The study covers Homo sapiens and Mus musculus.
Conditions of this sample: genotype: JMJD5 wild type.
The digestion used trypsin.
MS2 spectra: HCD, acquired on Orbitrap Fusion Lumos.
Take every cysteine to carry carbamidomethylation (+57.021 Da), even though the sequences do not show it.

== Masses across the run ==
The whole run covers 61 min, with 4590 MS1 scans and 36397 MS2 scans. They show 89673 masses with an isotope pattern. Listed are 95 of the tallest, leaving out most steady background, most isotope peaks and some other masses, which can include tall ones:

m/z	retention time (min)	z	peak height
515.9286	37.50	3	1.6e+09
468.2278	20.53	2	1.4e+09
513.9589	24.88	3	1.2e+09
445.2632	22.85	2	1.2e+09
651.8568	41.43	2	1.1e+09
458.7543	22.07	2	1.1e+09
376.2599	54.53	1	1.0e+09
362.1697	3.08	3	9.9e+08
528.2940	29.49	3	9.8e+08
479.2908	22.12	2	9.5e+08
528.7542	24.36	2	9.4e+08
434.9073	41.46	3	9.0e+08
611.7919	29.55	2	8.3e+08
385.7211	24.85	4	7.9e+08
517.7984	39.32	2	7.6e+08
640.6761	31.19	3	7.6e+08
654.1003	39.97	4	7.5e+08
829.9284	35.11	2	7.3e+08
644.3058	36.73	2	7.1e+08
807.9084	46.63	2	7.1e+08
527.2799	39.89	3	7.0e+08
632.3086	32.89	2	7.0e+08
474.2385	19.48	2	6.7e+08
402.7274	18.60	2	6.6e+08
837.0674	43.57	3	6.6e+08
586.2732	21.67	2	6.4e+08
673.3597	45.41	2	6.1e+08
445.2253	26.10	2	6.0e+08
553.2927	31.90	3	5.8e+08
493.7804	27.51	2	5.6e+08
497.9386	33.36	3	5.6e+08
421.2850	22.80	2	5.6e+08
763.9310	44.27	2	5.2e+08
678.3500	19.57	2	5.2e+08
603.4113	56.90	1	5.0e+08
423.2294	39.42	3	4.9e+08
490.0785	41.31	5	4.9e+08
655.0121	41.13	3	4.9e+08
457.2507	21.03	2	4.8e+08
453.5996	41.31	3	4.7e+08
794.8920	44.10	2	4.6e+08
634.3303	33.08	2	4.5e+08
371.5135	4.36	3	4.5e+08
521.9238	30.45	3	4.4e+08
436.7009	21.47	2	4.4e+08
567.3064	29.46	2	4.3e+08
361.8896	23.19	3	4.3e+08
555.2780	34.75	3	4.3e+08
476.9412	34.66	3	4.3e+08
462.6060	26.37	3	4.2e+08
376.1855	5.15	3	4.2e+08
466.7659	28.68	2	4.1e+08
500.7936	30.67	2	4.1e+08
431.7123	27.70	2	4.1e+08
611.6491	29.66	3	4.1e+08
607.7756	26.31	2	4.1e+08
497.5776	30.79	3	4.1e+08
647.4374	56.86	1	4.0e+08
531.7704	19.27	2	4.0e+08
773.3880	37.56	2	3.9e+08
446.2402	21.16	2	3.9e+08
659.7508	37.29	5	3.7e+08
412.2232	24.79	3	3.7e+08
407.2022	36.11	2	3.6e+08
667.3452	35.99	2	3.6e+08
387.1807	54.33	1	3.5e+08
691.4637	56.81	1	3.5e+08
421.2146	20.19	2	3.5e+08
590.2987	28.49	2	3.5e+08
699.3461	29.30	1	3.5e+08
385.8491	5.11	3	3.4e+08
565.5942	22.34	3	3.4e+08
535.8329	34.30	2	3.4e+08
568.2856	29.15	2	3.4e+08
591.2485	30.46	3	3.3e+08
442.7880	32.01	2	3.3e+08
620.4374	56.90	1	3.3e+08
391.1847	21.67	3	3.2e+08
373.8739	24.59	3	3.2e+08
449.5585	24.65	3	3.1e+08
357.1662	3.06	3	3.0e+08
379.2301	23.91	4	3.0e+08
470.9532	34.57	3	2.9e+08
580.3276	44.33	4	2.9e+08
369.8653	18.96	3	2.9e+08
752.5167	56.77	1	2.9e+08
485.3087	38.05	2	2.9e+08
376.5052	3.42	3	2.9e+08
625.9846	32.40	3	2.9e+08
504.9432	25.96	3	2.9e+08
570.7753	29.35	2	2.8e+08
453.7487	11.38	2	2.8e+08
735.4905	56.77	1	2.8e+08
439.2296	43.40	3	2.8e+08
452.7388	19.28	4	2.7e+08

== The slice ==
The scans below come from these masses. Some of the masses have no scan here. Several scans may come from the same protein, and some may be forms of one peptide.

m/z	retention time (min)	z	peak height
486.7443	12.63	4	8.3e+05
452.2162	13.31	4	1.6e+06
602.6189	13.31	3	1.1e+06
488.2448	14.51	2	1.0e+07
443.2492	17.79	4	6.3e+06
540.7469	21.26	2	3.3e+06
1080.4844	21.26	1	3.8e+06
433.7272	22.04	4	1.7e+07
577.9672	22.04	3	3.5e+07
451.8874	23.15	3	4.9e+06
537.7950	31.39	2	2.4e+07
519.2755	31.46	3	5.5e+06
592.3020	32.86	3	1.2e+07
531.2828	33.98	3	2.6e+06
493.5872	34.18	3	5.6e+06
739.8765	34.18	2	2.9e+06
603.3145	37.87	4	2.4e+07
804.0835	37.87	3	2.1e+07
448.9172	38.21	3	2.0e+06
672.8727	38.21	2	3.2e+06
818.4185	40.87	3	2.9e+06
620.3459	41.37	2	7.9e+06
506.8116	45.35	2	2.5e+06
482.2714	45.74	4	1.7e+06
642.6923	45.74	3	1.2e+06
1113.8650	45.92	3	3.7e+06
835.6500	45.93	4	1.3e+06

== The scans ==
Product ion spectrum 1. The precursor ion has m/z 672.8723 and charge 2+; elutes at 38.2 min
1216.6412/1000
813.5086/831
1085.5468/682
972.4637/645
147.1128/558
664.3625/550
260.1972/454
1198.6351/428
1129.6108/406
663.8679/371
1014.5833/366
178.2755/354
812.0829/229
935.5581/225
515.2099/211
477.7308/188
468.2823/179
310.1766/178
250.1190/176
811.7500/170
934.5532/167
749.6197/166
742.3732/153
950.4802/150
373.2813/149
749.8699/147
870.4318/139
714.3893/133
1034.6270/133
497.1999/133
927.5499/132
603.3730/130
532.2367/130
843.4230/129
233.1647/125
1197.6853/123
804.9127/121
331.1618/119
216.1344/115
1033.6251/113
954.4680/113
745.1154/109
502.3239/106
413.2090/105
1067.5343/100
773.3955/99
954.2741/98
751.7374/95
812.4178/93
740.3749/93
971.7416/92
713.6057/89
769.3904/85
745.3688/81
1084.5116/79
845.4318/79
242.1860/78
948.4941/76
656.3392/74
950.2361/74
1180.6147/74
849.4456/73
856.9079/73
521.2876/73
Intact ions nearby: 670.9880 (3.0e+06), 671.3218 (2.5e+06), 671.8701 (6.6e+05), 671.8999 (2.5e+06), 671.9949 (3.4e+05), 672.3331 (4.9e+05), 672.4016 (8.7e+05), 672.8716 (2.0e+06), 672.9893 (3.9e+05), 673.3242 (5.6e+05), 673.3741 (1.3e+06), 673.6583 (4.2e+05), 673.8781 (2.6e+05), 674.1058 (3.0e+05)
Assignments: 147.1128: y1 | 260.1972: y2 | 373.2813: y3 | 502.3239: y4 | 603.3730: y5 | 813.5086: y7 | 927.5499: y8 | 1014.5833: y9 | 1129.6108: y10 | 1216.6412: y11 | 216.1344: b2 | 331.1618: b3 | 532.2367: b5 | 742.3732: b7 | 843.4230: b8 | 972.4637: b9 | 1085.5468: b10 | 1198.6351: b11 | 242.1860: y2-H2O | 515.2099: b5-NH3 | 413.2090: b8-H2O^2 | 477.7308: b9-H2O^2 | 1067.5343: b10-H2O | 1180.6147: b11-H2O | 663.8679: precursor-H2O^2 | 664.3625: precursor-NH3^2
Call: KSDSNPLTEILK
Chance of being right: 99%
Source protein: Splicing factor 45 (RBM17, Q96I25)

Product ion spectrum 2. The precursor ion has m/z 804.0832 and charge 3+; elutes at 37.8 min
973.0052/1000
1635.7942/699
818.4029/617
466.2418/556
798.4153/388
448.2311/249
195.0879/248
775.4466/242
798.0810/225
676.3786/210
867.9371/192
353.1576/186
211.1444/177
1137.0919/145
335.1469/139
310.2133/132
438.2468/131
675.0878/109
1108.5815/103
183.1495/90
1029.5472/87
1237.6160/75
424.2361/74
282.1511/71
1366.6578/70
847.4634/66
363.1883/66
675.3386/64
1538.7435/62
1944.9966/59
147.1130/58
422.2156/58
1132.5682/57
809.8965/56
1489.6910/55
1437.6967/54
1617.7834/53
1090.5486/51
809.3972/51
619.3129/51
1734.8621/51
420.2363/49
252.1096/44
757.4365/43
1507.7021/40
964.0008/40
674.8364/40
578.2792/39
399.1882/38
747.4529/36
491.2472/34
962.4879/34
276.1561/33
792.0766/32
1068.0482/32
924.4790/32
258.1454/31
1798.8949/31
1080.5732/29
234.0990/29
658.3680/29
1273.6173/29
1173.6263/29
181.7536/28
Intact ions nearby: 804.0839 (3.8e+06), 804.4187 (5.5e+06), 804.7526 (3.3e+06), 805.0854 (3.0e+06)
Assignments: 147.1130: y1 | 276.1561: y2 | 363.1883: y3 | 491.2472: y5 | 578.2792: y6 | 847.4634: y8 | 424.2361: y8^2 | 962.4879: y9 | 1090.5486: y10 | 1237.6160: y11 | 619.3129: y11^2 | 1366.6578: y12 | 1437.6967: y13 | 1538.7435: y14 | 1635.7942: y15 | 818.4029: y15^2 | 1734.8621: y16 | 867.9371: y16^2 | 924.4790: y17^2 | 1944.9966: y18 | 973.0052: y18^2 | 1029.5472: y19^2 | 1108.5815: y21^2 | 1137.0919: y22^2 | 195.0879: b2 | 252.1096: b3 | 353.1576: b4 | 466.2418: b5 | 282.1511: b6^2 | 676.3786: b7 | 775.4466: b8 | 1173.6263: b12 | 1068.0482: b21^2 | 1132.5682: b22^2 | 258.1454: y2-H2O | 1617.7834: y15-H2O | 809.3972: y15-H2O^2 | 809.8965: y15-NH3^2 | 964.0008: y18-H2O^2 | 234.0990: b3-H2O | 335.1469: b4-H2O | 448.2311: b5-H2O | 658.3680: b7-H2O | 757.4365: b8-H2O | 438.2468: a5 | 747.4529: a8 | 798.0810: precursor-H2O^3 | 798.4153: precursor-NH3^3 | 183.1495: internal IP-CO | 211.1444: internal IP | 310.2133: internal PIV | 399.1882: internal PTAE
Call: HGGTIPIVPTAEFQDRISGASEK
Chance of being right: 99%
Source protein: Glutamate dehydrogenase 1, mitochondrial (GLUD1, P00367)

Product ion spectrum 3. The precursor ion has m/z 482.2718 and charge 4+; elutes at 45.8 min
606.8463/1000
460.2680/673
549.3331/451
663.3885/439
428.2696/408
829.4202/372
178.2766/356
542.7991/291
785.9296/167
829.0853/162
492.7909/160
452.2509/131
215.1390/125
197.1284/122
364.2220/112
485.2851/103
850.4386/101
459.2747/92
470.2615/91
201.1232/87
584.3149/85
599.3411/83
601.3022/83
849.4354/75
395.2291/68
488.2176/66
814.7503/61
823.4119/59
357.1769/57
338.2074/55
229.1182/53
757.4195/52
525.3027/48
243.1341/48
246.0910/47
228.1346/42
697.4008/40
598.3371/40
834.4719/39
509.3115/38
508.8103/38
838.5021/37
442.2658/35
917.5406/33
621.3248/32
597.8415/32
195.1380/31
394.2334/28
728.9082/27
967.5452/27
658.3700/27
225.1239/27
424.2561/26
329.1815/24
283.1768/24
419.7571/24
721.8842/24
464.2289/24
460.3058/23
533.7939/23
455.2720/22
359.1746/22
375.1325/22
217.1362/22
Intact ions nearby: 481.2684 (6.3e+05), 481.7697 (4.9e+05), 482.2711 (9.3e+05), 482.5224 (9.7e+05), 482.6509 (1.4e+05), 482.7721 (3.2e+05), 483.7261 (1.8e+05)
Assignments: 428.2696: y6^2 | 492.7909: y7^2 | 549.3331: y8^2 | 606.8463: y9^2 | 663.3885: y10^2 | 728.9082: y11^2 | 757.4195: y12^2 | 785.9296: y13^2 | 243.1341: b2 | 470.2615: b5 | 601.3022: b6 | 829.4202: b8 | 838.5021: y6-NH3 | 419.7571: y6-NH3^2 | 967.5452: y7-NH3 | 597.8415: y9-H2O^2 | 598.3371: y9-NH3^2 | 225.1239: b2-H2O | 338.2074: b3-H2O | 395.2291: b4-H2O | 452.2509: b5-H2O | 215.1390: a2 | 442.2658: a5 | 201.1232: internal LD-CO | 228.1346: internal IGG | 229.1182: internal LD | 246.0910: internal GGM | 359.1746: internal IGGM
Call: EIIGGMLDIEPRLWRK
Chance of being right: 85%
Lower-ranked matches: EIIGGMLDLEPRLWRK (confidence 10%)
Source protein: CWF19-like protein 2 (CWF19L2, Q2TBE0)

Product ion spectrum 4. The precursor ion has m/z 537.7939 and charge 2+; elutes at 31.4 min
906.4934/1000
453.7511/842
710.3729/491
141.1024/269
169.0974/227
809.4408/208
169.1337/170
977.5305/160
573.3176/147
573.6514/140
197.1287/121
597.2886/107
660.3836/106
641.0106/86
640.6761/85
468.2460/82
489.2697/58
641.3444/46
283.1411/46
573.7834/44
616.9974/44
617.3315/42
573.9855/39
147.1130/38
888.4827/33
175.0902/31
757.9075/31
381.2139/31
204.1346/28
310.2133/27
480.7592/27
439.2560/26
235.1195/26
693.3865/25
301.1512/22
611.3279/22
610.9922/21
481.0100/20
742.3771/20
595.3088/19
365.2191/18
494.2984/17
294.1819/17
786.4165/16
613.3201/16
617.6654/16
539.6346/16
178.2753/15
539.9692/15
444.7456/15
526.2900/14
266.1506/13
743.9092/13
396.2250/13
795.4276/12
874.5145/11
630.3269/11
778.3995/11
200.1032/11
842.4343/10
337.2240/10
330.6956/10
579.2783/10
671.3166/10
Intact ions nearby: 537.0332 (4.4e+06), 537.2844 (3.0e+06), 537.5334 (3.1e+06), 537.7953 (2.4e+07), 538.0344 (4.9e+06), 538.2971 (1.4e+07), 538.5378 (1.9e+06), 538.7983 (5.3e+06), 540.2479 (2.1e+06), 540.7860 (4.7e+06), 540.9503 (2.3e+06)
Assignments: 147.1130: y1 | 294.1819: y2 | 381.2139: y3 | 468.2460: y4 | 597.2886: y5 | 710.3729: y6 | 809.4408: y7 | 906.4934: y8 | 453.7511: y8^2 | 977.5305: y9 | 489.2697: y9^2 | 169.0974: b2 | 266.1506: b3 | 365.2191: b4 | 579.2783: y5-H2O | 888.4827: y8-H2O | 444.7456: y8-H2O^2 | 480.7592: y9-NH3^2 | 141.1024: a2 | 337.2240: a4 | 169.1337: internal PV-CO | 197.1287: internal PV | 310.2133: internal PVL | 439.2560: internal PVLE | 526.2900: internal PVLES | 613.3201: internal PVLESS
Call: PAPVLESSFK
Chance of being right: 99%
Source protein: AP-3 complex subunit beta-2 (AP3B2, Q13367)

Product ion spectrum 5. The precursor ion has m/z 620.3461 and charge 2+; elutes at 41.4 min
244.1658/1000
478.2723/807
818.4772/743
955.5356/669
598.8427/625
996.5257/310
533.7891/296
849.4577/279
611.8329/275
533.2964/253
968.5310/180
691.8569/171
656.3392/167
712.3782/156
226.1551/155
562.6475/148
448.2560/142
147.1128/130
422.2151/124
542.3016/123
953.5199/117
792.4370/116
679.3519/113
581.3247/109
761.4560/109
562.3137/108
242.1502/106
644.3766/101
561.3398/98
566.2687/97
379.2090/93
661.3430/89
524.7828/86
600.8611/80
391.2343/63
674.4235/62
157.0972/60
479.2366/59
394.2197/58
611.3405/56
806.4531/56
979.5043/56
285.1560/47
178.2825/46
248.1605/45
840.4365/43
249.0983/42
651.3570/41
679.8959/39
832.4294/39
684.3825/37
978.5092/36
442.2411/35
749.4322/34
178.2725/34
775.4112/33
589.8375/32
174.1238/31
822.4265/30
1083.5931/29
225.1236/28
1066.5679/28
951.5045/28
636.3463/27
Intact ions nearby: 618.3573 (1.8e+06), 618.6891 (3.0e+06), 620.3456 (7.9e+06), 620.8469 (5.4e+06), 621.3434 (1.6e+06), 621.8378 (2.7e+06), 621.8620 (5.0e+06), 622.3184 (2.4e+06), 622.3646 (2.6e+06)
Assignments: 147.1128: y1 | 244.1658: y2 | 391.2343: y3 | 448.2560: y4 | 561.3398: y5 | 674.4235: y6 | 761.4560: y7 | 818.4772: y8 | 955.5356: y9 | 478.2723: y9^2 | 1083.5931: y10 | 542.3016: y10^2 | 157.0972: b1 | 285.1560: b2 | 422.2151: b3 | 479.2366: b4 | 566.2687: b5 | 679.3519: b6 | 792.4370: b7 | 849.4577: b8 | 996.5257: b9 | 226.1551: y2-H2O | 1066.5679: y10-NH3 | 533.2964: y10-H2O^2 | 533.7891: y10-NH3^2 | 661.3430: b6-H2O | 775.4112: b7-NH3 | 832.4294: b8-NH3 | 978.5092: b9-H2O | 979.5043: b9-NH3 | 394.2197: a3 | 651.3570: a6 | 968.5310: a9 | 611.3405: precursor-H2O^2 | 611.8329: precursor-NH3^2
Call: (carb)-LQHGSILGFPK
Chance of being right: 85%
Lower-ranked matches: none of these (confidence 15%)
Source protein: Glutamate dehydrogenase 1, mitochondrial (GLUD1, P00367) (or a close relative)

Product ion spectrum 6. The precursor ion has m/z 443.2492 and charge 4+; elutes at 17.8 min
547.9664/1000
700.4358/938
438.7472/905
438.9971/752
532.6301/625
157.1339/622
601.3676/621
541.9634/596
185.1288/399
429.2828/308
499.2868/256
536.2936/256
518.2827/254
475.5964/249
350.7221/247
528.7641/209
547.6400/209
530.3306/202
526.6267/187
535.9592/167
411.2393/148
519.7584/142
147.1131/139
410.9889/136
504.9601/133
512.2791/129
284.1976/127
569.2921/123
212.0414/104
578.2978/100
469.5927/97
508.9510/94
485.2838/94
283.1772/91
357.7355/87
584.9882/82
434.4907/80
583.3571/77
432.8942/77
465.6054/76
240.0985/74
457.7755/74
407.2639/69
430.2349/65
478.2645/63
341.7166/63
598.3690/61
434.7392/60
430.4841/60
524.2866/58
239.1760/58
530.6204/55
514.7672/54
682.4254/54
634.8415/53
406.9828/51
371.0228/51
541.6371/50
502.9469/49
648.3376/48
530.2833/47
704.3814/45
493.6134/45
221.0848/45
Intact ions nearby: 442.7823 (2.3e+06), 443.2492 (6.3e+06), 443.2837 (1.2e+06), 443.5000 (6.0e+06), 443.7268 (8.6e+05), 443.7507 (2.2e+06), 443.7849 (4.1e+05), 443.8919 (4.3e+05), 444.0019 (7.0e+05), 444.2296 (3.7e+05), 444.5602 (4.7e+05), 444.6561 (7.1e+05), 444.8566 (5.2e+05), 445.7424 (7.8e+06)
Assignments: 147.1131: y1 | 357.7355: y6^2 | 457.7755: y8^2 | 504.9601: y13^3 | 410.9889: y14^4 | 528.7641: b9^2 | 578.2978: b10^2 | 634.8415: b11^2 | 475.5964: b12^3 | 518.2827: b13^3 | 541.9634: b14^3 | 485.2838: y4-NH3 | 598.3690: y5-NH3 | 240.0985: b2-H2O | 519.7584: b9-H2O^2 | 569.2921: b10-H2O^2 | 704.3814: b12-NH3^2 | 438.7472: precursor-H2O^4 | 438.9971: precursor-NH3^4 | 411.2393: y14^4 iso1
Call: EQTRNARAEVLRQAK
Chance of being right: 99%
Source protein: CWF19-like protein 2 (CWF19L2, Q2TBE0)
Probably co-isolated: ALVATPGKK/2 at m/z 442.78, with 185.1288: b2 | 284.1976: b3 | 429.2828: y4 | 530.3306: y5 | 601.3676: y6 | 700.4358: y7

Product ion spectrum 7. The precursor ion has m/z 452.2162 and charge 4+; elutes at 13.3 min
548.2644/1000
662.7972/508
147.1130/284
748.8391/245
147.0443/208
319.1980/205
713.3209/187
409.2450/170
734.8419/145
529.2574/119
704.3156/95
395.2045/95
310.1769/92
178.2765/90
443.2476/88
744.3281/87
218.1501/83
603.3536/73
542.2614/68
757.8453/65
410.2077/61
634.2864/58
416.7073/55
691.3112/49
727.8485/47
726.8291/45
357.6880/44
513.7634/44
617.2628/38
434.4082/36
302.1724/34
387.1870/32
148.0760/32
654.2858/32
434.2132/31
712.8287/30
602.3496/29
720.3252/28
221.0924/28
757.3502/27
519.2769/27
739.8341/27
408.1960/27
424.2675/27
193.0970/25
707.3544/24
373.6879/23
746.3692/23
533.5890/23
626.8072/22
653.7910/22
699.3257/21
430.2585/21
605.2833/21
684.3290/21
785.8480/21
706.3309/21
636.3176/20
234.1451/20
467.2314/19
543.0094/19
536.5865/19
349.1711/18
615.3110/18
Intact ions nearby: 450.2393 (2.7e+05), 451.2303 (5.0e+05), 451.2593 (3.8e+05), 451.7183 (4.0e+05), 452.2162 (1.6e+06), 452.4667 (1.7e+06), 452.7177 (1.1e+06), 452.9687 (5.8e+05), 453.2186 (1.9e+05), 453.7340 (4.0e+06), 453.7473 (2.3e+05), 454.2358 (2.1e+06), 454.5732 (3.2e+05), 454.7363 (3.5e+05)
Assignments: 147.1130: y1 | 218.1501: y2 | 319.1980: y3 | 636.3176: y6 | 707.3544: y7 | 513.7634: y9^2 | 529.2574: y14^3 | 548.2644: y15^3 | 221.0924: b2 | 744.3281: b13^2 | 302.1724: y3-NH3 | 684.3290: y12-NH3^2 | 727.8485: y13-NH3^2 | 785.8480: b14-H2O^2 | 193.0970: a2
Call: YGNSSRDRYATTDTAK
Chance of being right: 99%
Source protein: CWF19-like protein 2 (CWF19L2, Q2TBE0)

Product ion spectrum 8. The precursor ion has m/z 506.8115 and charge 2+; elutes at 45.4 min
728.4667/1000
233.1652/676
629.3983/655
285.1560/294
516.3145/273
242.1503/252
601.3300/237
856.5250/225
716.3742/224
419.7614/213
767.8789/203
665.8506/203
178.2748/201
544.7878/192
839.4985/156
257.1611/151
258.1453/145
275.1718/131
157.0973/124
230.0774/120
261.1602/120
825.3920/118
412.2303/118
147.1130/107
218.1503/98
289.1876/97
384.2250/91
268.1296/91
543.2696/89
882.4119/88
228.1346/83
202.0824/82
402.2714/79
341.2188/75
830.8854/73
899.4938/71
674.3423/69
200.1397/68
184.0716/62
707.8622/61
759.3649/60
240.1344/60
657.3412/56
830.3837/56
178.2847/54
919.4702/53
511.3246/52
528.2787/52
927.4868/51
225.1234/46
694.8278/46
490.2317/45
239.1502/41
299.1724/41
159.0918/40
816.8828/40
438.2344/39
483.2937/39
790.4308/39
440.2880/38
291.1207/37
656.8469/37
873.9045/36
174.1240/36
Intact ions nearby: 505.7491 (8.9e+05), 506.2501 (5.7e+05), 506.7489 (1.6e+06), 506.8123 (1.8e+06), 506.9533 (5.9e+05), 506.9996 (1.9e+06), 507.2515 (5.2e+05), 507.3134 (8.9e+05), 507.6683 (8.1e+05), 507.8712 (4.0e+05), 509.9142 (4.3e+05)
Assignments: 147.1130: y1 | 218.1503: y2 | 289.1876: y3 | 402.2714: y4 | 516.3145: y5 | 629.3983: y6 | 728.4667: y7 | 856.5250: y8 | 157.0973: b1 | 285.1560: b2 | 384.2250: b3 | 200.1397: y2-H2O | 839.4985: y8-NH3 | 268.1296: b2-NH3 | 257.1611: a2 | 228.1346: internal QV | 299.1724: internal NLA | 341.2188: internal QVI | 440.2880: internal VINL
Call: (carb)-LQVINLAAK
Chance of being right: 85%
Lower-ranked matches: none of these (confidence 15%)
Source protein: AP-3 complex subunit beta-2 (AP3B2, Q13367)

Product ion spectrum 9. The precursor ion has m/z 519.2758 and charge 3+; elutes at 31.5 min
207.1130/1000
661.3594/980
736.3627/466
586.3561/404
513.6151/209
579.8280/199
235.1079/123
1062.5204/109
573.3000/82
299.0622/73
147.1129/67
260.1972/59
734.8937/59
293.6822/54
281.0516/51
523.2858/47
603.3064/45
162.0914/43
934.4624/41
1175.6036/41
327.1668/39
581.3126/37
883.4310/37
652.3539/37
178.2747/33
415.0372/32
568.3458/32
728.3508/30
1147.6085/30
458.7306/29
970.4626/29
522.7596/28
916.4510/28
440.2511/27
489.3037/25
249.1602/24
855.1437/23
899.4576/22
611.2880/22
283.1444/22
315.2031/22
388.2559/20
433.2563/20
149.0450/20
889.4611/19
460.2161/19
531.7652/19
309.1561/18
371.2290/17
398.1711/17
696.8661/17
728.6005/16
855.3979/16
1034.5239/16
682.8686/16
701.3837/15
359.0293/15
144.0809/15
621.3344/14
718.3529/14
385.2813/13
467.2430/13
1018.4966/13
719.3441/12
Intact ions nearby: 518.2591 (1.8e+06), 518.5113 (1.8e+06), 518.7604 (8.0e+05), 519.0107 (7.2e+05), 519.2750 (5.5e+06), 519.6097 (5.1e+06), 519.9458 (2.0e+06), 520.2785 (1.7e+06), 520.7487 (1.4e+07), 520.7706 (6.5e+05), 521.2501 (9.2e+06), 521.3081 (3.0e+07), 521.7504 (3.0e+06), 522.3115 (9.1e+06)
Assignments: 147.1129: y1 | 260.1972: y2 | 388.2559: y3 | 489.3037: y4 | 586.3561: y5 | 293.6822: y5^2 | 701.3837: y6 | 889.4611: y8 | 523.2858: y9^2 | 579.8280: y10^2 | 661.3594: y11^2 | 734.8937: y12^2 | 235.1079: b2 | 398.1711: b3 | 970.4626: b8 | 371.2290: y3-NH3 | 568.3458: y5-H2O | 652.3539: y11-H2O^2 | 207.1130: a2 | 309.1561: internal PTQ-H2O | 327.1668: internal PTQ | 433.2563: internal YIR | 440.2511: internal PTQI | 460.2161: internal RSTD
Call: SFYIRSTDPTQIK
Chance of being right: 99%
Source protein: AP-3 complex subunit beta-2 (AP3B2, Q13367)

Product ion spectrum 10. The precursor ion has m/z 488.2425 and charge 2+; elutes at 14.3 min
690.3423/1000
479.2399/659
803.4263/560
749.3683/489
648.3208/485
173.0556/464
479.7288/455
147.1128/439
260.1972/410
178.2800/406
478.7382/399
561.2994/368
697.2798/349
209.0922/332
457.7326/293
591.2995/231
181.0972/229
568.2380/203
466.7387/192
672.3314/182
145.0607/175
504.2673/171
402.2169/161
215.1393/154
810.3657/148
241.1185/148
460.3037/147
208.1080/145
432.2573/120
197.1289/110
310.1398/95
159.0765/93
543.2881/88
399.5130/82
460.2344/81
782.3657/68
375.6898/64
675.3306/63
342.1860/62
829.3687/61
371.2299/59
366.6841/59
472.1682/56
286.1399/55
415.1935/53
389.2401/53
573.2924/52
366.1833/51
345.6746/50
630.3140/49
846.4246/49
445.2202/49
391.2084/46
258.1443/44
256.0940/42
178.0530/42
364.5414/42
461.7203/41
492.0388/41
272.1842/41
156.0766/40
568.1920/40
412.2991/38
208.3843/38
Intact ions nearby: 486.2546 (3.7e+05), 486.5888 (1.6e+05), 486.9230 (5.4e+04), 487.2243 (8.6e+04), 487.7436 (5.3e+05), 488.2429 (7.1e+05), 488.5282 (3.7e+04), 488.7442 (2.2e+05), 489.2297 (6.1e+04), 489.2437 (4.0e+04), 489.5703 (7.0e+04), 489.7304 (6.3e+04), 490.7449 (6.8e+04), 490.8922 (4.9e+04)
Assignments: 147.1128: y1 | 260.1972: y2 | 389.2401: y3 | 504.2673: y4 | 591.2995: y5 | 648.3208: y6 | 749.3683: y7 | 846.4246: y8 | 371.2299: y3-H2O | 573.2924: y5-H2O | 630.3140: y6-H2O | 208.1080: b2-H2O | 209.0922: b2-NH3 | 310.1398: b3-NH3 | 568.2380: b6-H2O | 697.2798: b7-H2O | 810.3657: b8-H2O | 478.7382: precursor-H2O^2 | 479.2399: precursor-H2O^2 iso1
Call: QPTGSDELK selected as M+1
Chance of being right: 90%
Source protein: Trinucleotide repeat-containing gene 6B protein (TNRC6B, Q9UPQ9)

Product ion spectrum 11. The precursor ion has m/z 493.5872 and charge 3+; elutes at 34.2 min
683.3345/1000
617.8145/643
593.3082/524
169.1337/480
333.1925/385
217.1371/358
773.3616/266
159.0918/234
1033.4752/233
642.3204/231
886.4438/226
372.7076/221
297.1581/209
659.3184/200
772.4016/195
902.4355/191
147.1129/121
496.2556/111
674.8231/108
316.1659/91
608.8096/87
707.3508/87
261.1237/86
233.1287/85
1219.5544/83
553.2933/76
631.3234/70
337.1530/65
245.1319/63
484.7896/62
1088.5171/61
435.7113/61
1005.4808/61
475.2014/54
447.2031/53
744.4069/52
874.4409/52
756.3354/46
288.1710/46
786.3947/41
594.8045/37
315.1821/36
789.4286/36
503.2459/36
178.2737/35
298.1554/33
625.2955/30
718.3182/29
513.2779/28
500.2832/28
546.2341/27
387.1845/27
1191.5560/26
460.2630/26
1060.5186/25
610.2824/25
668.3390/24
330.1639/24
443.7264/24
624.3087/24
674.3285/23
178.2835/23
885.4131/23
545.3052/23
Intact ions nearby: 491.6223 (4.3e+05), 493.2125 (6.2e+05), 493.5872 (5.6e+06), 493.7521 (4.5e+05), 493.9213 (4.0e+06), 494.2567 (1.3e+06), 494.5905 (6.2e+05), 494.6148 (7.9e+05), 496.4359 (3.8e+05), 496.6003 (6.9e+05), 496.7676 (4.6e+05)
Assignments: 147.1129: y1 | 333.1925: y2 | 496.2556: y3 | 593.3082: y4 | 297.1581: y4^2 | 707.3508: y5 | 553.2933: y8^2 | 617.8145: y9^2 | 683.3345: y10^2 | 245.1319: b2 | 659.3184: b5 | 330.1639: b5^2 | 772.4016: b6 | 886.4438: b7 | 443.7264: b7^2 | 315.1821: y2-H2O | 316.1659: y2-NH3 | 608.8096: y9-H2O^2 | 674.3285: y10-H2O^2 | 674.8231: y10-NH3^2 | 217.1371: a2 | 631.3234: a5 | 744.4069: a6 | 233.1287: internal PY-CO | 261.1237: internal PY | 447.2031: internal PYW | 513.2779: internal RELN | 546.2341: internal MERE | 159.0918: Imm-W
Call: LMERELNPYWK
Chance of being right: 99%
Source protein: CWF19-like protein 2 (CWF19L2, Q2TBE0)

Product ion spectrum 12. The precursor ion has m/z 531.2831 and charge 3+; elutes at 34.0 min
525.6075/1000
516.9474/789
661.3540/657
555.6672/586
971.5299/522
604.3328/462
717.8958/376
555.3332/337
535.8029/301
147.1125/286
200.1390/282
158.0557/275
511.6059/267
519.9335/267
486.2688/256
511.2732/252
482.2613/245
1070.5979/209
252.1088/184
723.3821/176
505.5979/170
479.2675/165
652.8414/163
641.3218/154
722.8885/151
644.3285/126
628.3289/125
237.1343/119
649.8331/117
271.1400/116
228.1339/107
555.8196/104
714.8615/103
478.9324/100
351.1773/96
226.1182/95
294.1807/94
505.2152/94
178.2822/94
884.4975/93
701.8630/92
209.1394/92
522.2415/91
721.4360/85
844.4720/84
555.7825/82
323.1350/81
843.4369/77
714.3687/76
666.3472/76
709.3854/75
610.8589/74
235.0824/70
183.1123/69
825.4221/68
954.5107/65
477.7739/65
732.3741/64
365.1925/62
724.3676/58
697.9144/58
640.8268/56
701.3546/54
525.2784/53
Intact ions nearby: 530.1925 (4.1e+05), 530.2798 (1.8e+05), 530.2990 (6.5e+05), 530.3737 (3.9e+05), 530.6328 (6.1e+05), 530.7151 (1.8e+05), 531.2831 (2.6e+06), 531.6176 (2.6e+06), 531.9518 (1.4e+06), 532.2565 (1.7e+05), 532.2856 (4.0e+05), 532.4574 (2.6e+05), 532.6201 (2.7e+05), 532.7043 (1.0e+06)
Assignments: 147.1125: y1 | 294.1807: y2 | 721.4360: y6 | 884.4975: y7 | 971.5299: y8 | 486.2688: y8^2 | 1070.5979: y9 | 535.8029: y9^2 | 604.3328: y10^2 | 661.3540: y11^2 | 717.8958: y12^2 | 478.9324: y12^3 | 158.0557: b1 | 271.1400: b2 | 522.2415: b4 | 649.8331: b11^2 | 954.5107: y8-NH3 | 652.8414: y11-NH3^2 | 709.3854: y12-NH3^2 | 505.2152: b4-NH3 | 640.8268: b11-H2O^2 | 641.3218: b11-NH3^2 | 714.3687: b12-H2O^2 | 525.2784: precursor-H2O^3 | 525.6075: precursor-NH3^3 | 200.1390: internal LN-CO | 209.1394: internal HV-CO | 228.1339: internal LN | 237.1343: internal HV | 252.1088: internal NH | 351.1773: internal NHV | 365.1925: internal LNH | 479.2675: y12^3 iso1
Call: (carb)-NLNHVSYGRLTFK
Chance of being right: 85%
Lower-ranked matches: none of these (confidence 15%)
Source protein: Glutamate dehydrogenase 1, mitochondrial (GLUD1, P00367) (or a close relative)

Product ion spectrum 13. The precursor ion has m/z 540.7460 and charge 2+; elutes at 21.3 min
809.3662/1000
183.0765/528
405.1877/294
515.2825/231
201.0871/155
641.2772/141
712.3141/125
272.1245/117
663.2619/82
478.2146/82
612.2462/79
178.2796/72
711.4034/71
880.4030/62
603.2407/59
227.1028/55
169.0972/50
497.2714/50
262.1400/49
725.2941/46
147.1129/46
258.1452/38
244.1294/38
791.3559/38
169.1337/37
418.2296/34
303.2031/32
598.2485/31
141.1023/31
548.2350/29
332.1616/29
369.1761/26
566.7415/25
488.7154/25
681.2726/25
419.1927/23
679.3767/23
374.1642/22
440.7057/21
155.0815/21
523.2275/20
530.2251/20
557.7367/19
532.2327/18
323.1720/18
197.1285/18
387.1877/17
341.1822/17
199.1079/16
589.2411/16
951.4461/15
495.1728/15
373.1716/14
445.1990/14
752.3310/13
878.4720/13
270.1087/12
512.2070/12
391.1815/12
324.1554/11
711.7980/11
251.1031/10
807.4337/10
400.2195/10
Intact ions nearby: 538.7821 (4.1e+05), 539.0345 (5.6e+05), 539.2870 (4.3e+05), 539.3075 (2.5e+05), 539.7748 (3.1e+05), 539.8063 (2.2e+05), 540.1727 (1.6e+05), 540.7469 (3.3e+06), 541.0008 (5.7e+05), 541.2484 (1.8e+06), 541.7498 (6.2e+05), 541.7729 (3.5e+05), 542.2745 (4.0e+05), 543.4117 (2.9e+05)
Assignments: 147.1129: y1 | 262.1400: y2 | 391.1815: y3 | 478.2146: y4 | 641.2772: y5 | 712.3141: y6 | 809.3662: y7 | 405.1877: y7^2 | 880.4030: y8 | 440.7057: y8^2 | 951.4461: y9 | 201.0871: b2 | 272.1245: b3 | 369.1761: b4 | 373.1716: y3-H2O | 791.3559: y7-H2O | 183.0765: b2-H2O | 244.1294: a3 | 341.1822: a4 | 532.2327: precursor-NH3^2 | 141.1023: internal AP-CO | 169.0972: internal AP | 251.1031: internal YS | 332.1616: internal PAY | 419.1927: internal PAYS | 495.1728: internal YSED | 548.2350: internal PAYSE | 663.2619: internal PAYSED
Call: (ac)-SAAPAYSEDK
Chance of being right: 99%
Source protein: AP-3 complex subunit beta-2 (AP3B2, Q13367)

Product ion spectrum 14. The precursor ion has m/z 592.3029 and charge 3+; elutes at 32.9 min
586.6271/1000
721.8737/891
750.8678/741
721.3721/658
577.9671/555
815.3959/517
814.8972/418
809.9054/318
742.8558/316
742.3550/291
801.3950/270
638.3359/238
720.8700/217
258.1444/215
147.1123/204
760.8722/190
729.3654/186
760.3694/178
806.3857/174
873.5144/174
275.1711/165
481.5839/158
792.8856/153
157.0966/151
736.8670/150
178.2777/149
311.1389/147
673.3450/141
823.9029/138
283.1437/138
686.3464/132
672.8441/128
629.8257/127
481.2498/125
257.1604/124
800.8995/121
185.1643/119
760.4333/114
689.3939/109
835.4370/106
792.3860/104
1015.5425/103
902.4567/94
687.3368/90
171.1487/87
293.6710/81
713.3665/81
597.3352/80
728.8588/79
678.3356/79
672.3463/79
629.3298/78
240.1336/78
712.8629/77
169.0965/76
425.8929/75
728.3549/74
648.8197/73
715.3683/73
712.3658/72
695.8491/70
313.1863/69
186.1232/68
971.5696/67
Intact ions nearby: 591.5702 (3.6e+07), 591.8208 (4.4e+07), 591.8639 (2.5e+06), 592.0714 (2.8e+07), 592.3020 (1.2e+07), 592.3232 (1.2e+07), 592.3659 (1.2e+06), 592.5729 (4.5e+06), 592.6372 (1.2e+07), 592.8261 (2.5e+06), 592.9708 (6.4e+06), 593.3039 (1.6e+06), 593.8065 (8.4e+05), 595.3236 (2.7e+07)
Assignments: 147.1123: y1 | 275.1711: y2 | 638.3359: y10^2 | 695.8491: y11^2 | 760.3694: y12^2 | 809.9054: y13^2 | 157.0966: b1 | 686.3464: b11^2 | 750.8678: b12^2 | 814.8972: b13^2 | 257.1604: y2-H2O | 258.1444: y2-NH3 | 629.3298: y10-H2O^2 | 629.8257: y10-NH3^2 | 687.3368: y11-NH3^2 | 800.8995: y13-H2O^2 | 801.3950: y13-NH3^2 | 742.3550: b12-NH3^2 | 806.3857: b13-NH3^2 | 586.6271: precursor-NH3^3 | 742.8558: b12-NH3^2 iso1 | 760.8722: y12^2 iso1 | 815.3959: b13^2 iso1
Call: (carb)-LVEDLRTRESEEQK
Chance of being right: 90%
Source protein: Glutamate dehydrogenase 1, mitochondrial (GLUD1, P00367)

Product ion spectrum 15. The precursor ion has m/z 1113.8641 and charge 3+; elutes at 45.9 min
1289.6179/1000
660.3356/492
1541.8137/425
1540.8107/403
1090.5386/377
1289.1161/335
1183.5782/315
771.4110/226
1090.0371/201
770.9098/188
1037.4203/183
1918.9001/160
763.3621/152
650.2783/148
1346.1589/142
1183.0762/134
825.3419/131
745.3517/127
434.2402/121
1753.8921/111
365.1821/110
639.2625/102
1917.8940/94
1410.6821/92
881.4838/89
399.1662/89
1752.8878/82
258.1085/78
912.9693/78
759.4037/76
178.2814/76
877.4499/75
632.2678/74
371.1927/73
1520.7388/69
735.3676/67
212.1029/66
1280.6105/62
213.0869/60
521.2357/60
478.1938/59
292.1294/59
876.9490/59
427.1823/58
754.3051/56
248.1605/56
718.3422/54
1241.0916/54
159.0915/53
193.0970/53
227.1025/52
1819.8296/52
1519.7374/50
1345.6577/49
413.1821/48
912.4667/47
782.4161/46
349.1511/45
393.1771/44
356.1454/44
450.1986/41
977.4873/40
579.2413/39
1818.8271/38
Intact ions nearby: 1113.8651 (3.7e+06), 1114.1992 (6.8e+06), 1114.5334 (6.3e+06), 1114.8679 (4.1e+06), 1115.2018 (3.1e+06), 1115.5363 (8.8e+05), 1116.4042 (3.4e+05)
Assignments: 248.1605: y2 | 434.2402: y3 | 660.3356: y5 | 759.4037: y6 | 1540.8107: y13 | 770.9098: y13^2 | 1752.8878: y15 | 876.9490: y15^2 | 912.4667: y16^2 | 1090.0371: y19^2 | 1183.0762: y20^2 | 1289.1161: y22^2 | 1345.6577: y23^2 | 393.1771: b4 | 521.2357: b5 | 650.2783: b6 | 763.3621: b7 | 1280.6105: y22-NH3^2 | 212.1029: b3-H2O | 632.2678: b6-H2O | 745.3517: b7-H2O | 365.1821: a4 | 735.3676: a7 | 349.1511: internal GYQ | 356.1454: internal PEE | 371.1927: internal QEL | 399.1662: internal PDW | 413.1821: internal WPE | 427.1823: internal PEEA | 450.1986: internal TGYQ | 478.1938: internal GYQE | 639.2625: internal PEEAPD | 754.3051: internal PDWPEE | 159.0915: Imm-W | 771.4110: y13^2 iso1 | 877.4499: y15^2 iso1 | 912.9693: y16^2 iso1 | 1090.5386: y19^2 iso1 | 1183.5782: y20^2 iso1 | 1289.6179: y22^2 iso1 | 1346.1589: y23^2 iso1 | 1541.8137: y13 iso1 | 1753.8921: y15 iso1
Call: ATGYQELPDWPEEAPDPSVRNVEVPEWTK
Chance of being right: 90%
Source protein: AP-3 complex subunit beta-2 (AP3B2, Q13367)

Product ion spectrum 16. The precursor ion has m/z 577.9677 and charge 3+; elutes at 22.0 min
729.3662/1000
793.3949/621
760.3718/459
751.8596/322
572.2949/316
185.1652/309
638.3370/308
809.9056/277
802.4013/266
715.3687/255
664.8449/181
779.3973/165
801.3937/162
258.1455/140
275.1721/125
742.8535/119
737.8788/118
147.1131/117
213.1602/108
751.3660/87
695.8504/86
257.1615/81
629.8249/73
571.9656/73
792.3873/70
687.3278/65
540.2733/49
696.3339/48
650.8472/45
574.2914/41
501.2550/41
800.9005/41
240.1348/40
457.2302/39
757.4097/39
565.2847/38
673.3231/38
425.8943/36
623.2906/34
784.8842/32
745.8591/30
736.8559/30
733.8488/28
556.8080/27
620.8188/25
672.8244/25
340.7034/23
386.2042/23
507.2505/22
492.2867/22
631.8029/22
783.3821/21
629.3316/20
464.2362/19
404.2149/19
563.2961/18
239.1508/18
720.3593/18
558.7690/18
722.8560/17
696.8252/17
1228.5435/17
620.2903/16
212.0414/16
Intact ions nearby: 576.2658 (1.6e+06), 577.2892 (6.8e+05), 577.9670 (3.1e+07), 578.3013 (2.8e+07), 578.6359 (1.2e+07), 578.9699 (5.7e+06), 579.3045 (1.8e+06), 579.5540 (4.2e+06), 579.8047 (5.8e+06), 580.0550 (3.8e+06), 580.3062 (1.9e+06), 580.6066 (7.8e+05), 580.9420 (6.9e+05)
Relative to scan 14, this peptide measures about 43.01 Da lighter. The peaks in common include scan 14's y1, y2, y10^2, y11^2, y12^2 and y13^2. Shifted by that mass, divided by the ion's charge: that scan's b11^2 to 664.8449, b12^2 to 729.3662, b13^2 to 793.3949.
Assignments: 147.1131: y1 | 275.1721: y2 | 404.2149: y3 | 620.2903: y5 | 638.3370: y10^2 | 695.8504: y11^2 | 464.2362: y11^3 | 760.3718: y12^2 | 507.2505: y12^3 | 809.9056: y13^2 | 540.2733: y13^3 | 213.1602: b2 | 457.2302: b4 | 492.2867: b8^2 | 556.8080: b9^2 | 664.8449: b11^2 | 729.3662: b12^2 | 793.3949: b13^2 | 257.1615: y2-H2O | 258.1455: y2-NH3 | 386.2042: y3-H2O | 629.3316: y10-H2O^2 | 629.8249: y10-NH3^2 | 751.3660: y12-H2O^2 | 751.8596: y12-NH3^2 | 800.9005: y13-H2O^2 | 801.3937: y13-NH3^2 | 720.3593: b12-H2O^2 | 784.8842: b13-NH3^2 | 185.1652: a2 | 571.9656: precursor-H2O^3 | 572.2949: precursor-NH3^3
Call: LVEDLRTRESEEQK
Chance of being right: 99%
Source protein: Glutamate dehydrogenase 1, mitochondrial (GLUD1, P00367)

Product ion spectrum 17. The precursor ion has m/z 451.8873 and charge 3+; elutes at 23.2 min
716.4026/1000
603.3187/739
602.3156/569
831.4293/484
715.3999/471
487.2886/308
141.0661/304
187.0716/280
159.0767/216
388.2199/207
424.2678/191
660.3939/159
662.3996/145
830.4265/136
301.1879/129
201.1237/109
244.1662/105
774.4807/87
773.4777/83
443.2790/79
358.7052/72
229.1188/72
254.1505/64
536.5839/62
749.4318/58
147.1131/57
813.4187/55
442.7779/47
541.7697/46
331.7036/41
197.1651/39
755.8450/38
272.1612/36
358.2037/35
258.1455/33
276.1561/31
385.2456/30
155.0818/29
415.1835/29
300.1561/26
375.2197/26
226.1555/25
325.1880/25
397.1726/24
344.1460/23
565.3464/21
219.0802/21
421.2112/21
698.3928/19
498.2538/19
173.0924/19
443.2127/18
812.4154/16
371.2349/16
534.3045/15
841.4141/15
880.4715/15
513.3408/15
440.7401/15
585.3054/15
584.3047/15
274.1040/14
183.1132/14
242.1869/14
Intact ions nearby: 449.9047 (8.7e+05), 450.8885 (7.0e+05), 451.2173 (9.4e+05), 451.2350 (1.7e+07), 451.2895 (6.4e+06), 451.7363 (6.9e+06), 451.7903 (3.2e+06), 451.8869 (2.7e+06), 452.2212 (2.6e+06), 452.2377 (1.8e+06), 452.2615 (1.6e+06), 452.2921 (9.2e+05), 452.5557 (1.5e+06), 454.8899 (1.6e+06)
Assignments: 147.1131: y1 | 565.3464: y4 | 662.3996: y5 | 331.7036: y5^2 | 749.4318: y6 | 375.2197: y6^2 | 880.4715: y7 | 440.7401: y7^2 | 498.2538: y8^2 | 541.7697: y9^2 | 173.0924: a2
Call: EAASDMSPYVRK
Chance of being right: 90%
Source protein: AP-3 complex subunit beta-2 (AP3B2, Q13367)

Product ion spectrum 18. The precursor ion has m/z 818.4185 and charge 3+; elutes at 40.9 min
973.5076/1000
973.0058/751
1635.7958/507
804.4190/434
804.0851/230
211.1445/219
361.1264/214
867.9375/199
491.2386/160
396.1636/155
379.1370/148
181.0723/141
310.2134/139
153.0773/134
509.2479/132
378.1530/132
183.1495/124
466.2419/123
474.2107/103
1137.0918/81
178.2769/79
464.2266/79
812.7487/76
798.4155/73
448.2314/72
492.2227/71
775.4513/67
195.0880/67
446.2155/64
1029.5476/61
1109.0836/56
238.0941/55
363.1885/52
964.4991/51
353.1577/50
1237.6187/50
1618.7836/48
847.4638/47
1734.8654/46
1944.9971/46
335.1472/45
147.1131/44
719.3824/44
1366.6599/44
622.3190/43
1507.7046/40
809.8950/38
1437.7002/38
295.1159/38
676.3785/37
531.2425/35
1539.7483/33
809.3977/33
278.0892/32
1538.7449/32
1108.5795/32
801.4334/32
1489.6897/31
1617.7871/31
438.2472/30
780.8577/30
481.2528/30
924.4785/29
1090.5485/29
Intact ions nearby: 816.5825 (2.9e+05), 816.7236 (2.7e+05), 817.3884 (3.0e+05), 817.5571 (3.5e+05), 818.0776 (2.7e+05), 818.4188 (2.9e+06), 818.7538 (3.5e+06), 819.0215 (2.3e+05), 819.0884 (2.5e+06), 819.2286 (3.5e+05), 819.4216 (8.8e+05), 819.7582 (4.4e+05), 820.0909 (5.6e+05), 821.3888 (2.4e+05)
Relative to scan 2, the neutral mass is about 43.01 Da heavier. The peaks in common include scan 2's y16, y16^2, y17^2, y18, y18^2, y19^2, y21^2 and y22^2. Moved by the same mass: that scan's b2 to 238.0941, b3 to 295.1159, b4 to 396.1636, b5 to 509.2479, b7 to 719.3824.
Assignments: 147.1131: y1 | 363.1885: y3 | 847.4638: y8 | 1090.5485: y10 | 1237.6187: y11 | 1366.6599: y12 | 1437.7002: y13 | 1538.7449: y14 | 1635.7958: y15 | 1734.8654: y16 | 867.9375: y16^2 | 924.4785: y17^2 | 1944.9971: y18 | 973.0058: y18^2 | 1029.5476: y19^2 | 1108.5795: y21^2 | 1137.0918: y22^2 | 181.0723: b1 | 238.0941: b2 | 295.1159: b3 | 396.1636: b4 | 509.2479: b5 | 719.3824: b7 | 1617.7871: y15-H2O | 1618.7836: y15-NH3 | 809.3977: y15-H2O^2 | 809.8950: y15-NH3^2 | 964.4991: y18-NH3^2 | 378.1530: b4-H2O | 153.0773: a1 | 481.2528: a5 | 812.7487: precursor-NH3^3 | 183.1495: internal IP-CO | 211.1445: internal IP | 310.2134: internal PIV | 973.5076: y18^2 iso1 | 1109.0836: y21^2 iso1 | 1539.7483: y14 iso1
Call: (carb)-HGGTIPIVPTAEFQDRISGASEK
Chance of being right: 90%
Source protein: Glutamate dehydrogenase 1, mitochondrial (GLUD1, P00367)

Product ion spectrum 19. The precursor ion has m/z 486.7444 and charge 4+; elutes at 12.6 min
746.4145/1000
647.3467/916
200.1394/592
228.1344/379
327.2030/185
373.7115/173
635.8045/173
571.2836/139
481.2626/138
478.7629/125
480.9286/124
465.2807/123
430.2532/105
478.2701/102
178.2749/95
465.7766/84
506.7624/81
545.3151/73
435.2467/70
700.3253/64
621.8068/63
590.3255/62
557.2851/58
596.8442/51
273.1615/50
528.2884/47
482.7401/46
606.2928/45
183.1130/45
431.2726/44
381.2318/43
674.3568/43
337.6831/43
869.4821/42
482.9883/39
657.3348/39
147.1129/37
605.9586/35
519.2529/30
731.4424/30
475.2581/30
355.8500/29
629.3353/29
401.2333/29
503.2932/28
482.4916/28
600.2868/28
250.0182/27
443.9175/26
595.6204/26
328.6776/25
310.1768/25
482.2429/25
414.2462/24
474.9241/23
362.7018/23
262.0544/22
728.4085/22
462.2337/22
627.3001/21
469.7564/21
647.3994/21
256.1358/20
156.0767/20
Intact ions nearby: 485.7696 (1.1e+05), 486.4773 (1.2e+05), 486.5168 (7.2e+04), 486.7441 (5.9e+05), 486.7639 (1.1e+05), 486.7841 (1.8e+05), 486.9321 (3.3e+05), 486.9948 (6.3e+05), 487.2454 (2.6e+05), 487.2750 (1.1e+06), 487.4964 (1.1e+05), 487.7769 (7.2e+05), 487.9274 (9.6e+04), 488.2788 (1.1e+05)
Assignments: 147.1129: y1 | 431.2726: y3 | 545.3151: y4 | 273.1615: y4^2 | 674.3568: y5 | 337.6831: y5^2 | 506.7624: b9^2 | 571.2836: b10^2 | 635.8045: b11^2 | 700.3253: b12^2 | 414.2462: y3-NH3 | 528.2884: y4-NH3 | 657.3348: y5-NH3 | 328.6776: y5-H2O^2 | 482.2429: precursor-H2O^4 | 482.4916: precursor-NH3^4 | 482.7401: precursor-NH3^4 iso1 | 482.9883: precursor-NH3^4 iso2
Call: AAERERLGEEEENQRK
Chance of being right: 90%
Source protein: CWF19-like protein 2 (CWF19L2, Q2TBE0)

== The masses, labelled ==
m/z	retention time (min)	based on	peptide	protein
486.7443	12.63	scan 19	AAERERLGEEEENQRK	CWF19L2
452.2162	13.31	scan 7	YGNSSRDRYATTDTAK	CWF19L2
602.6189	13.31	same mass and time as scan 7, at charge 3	YGNSSRDRYATTDTAK	CWF19L2
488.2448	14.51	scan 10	QPTGSDELK selected as M+1	TNRC6B
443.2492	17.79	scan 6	EQTRNARAEVLRQAK	CWF19L2
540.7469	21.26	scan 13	(ac)-SAAPAYSEDK	AP3B2
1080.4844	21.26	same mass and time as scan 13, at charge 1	(ac)-SAAPAYSEDK	AP3B2
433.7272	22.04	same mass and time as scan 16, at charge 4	LVEDLRTRESEEQK	GLUD1
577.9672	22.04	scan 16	LVEDLRTRESEEQK	GLUD1
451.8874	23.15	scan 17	EAASDMSPYVRK	AP3B2
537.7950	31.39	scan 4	PAPVLESSFK	AP3B2
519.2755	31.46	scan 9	SFYIRSTDPTQIK	AP3B2
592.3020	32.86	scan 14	(carb)-LVEDLRTRESEEQK	GLUD1
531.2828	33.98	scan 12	(carb)-NLNHVSYGRLTFK	GLUD1 (or a close relative)
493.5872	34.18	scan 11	LMERELNPYWK	CWF19L2
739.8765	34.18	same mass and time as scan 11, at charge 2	LMERELNPYWK	CWF19L2
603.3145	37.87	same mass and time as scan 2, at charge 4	HGGTIPIVPTAEFQDRISGASEK	GLUD1
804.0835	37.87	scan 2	HGGTIPIVPTAEFQDRISGASEK	GLUD1
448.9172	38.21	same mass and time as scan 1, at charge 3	KSDSNPLTEILK	RBM17
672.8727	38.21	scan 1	KSDSNPLTEILK	RBM17
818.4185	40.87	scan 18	(carb)-HGGTIPIVPTAEFQDRISGASEK	GLUD1
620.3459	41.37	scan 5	(carb)-LQHGSILGFPK	GLUD1 (or a close relative)
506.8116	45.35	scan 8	(carb)-LQVINLAAK	AP3B2
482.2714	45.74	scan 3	EIIGGMLDIEPRLWRK	CWF19L2
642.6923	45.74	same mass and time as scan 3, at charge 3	EIIGGMLDIEPRLWRK	CWF19L2
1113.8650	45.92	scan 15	ATGYQELPDWPEEAPDPSVRNVEVPEWTK	AP3B2
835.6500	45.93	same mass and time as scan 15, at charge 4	ATGYQELPDWPEEAPDPSVRNVEVPEWTK	AP3B2

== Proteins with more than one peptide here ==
- Scans 2, 5, 12, 14, 16 and 18: 4 peptides of Glutamate dehydrogenase 1, mitochondrial (GLUD1, P00367). These scans cover residues 85-98, 353-363, 445-457 and 481-503 of its 558 residues. 2 of the peptides could also come from a close relative.
- Scans 3, 6, 7, 11 and 19: 5 peptides of CWF19-like protein 2 (CWF19L2, Q2TBE0). These scans cover residues 23-37, 193-203, 310-325, 644-659 and 848-863 of its 894 residues.
- Scans 4, 8, 9, 13, 15 and 17: 6 peptides of AP-3 complex subunit beta-2 (AP3B2, Q13367). These scans cover residues 2-11, 152-163, 379-391, 539-547, 608-617 and 635-663 of its 1082 residues.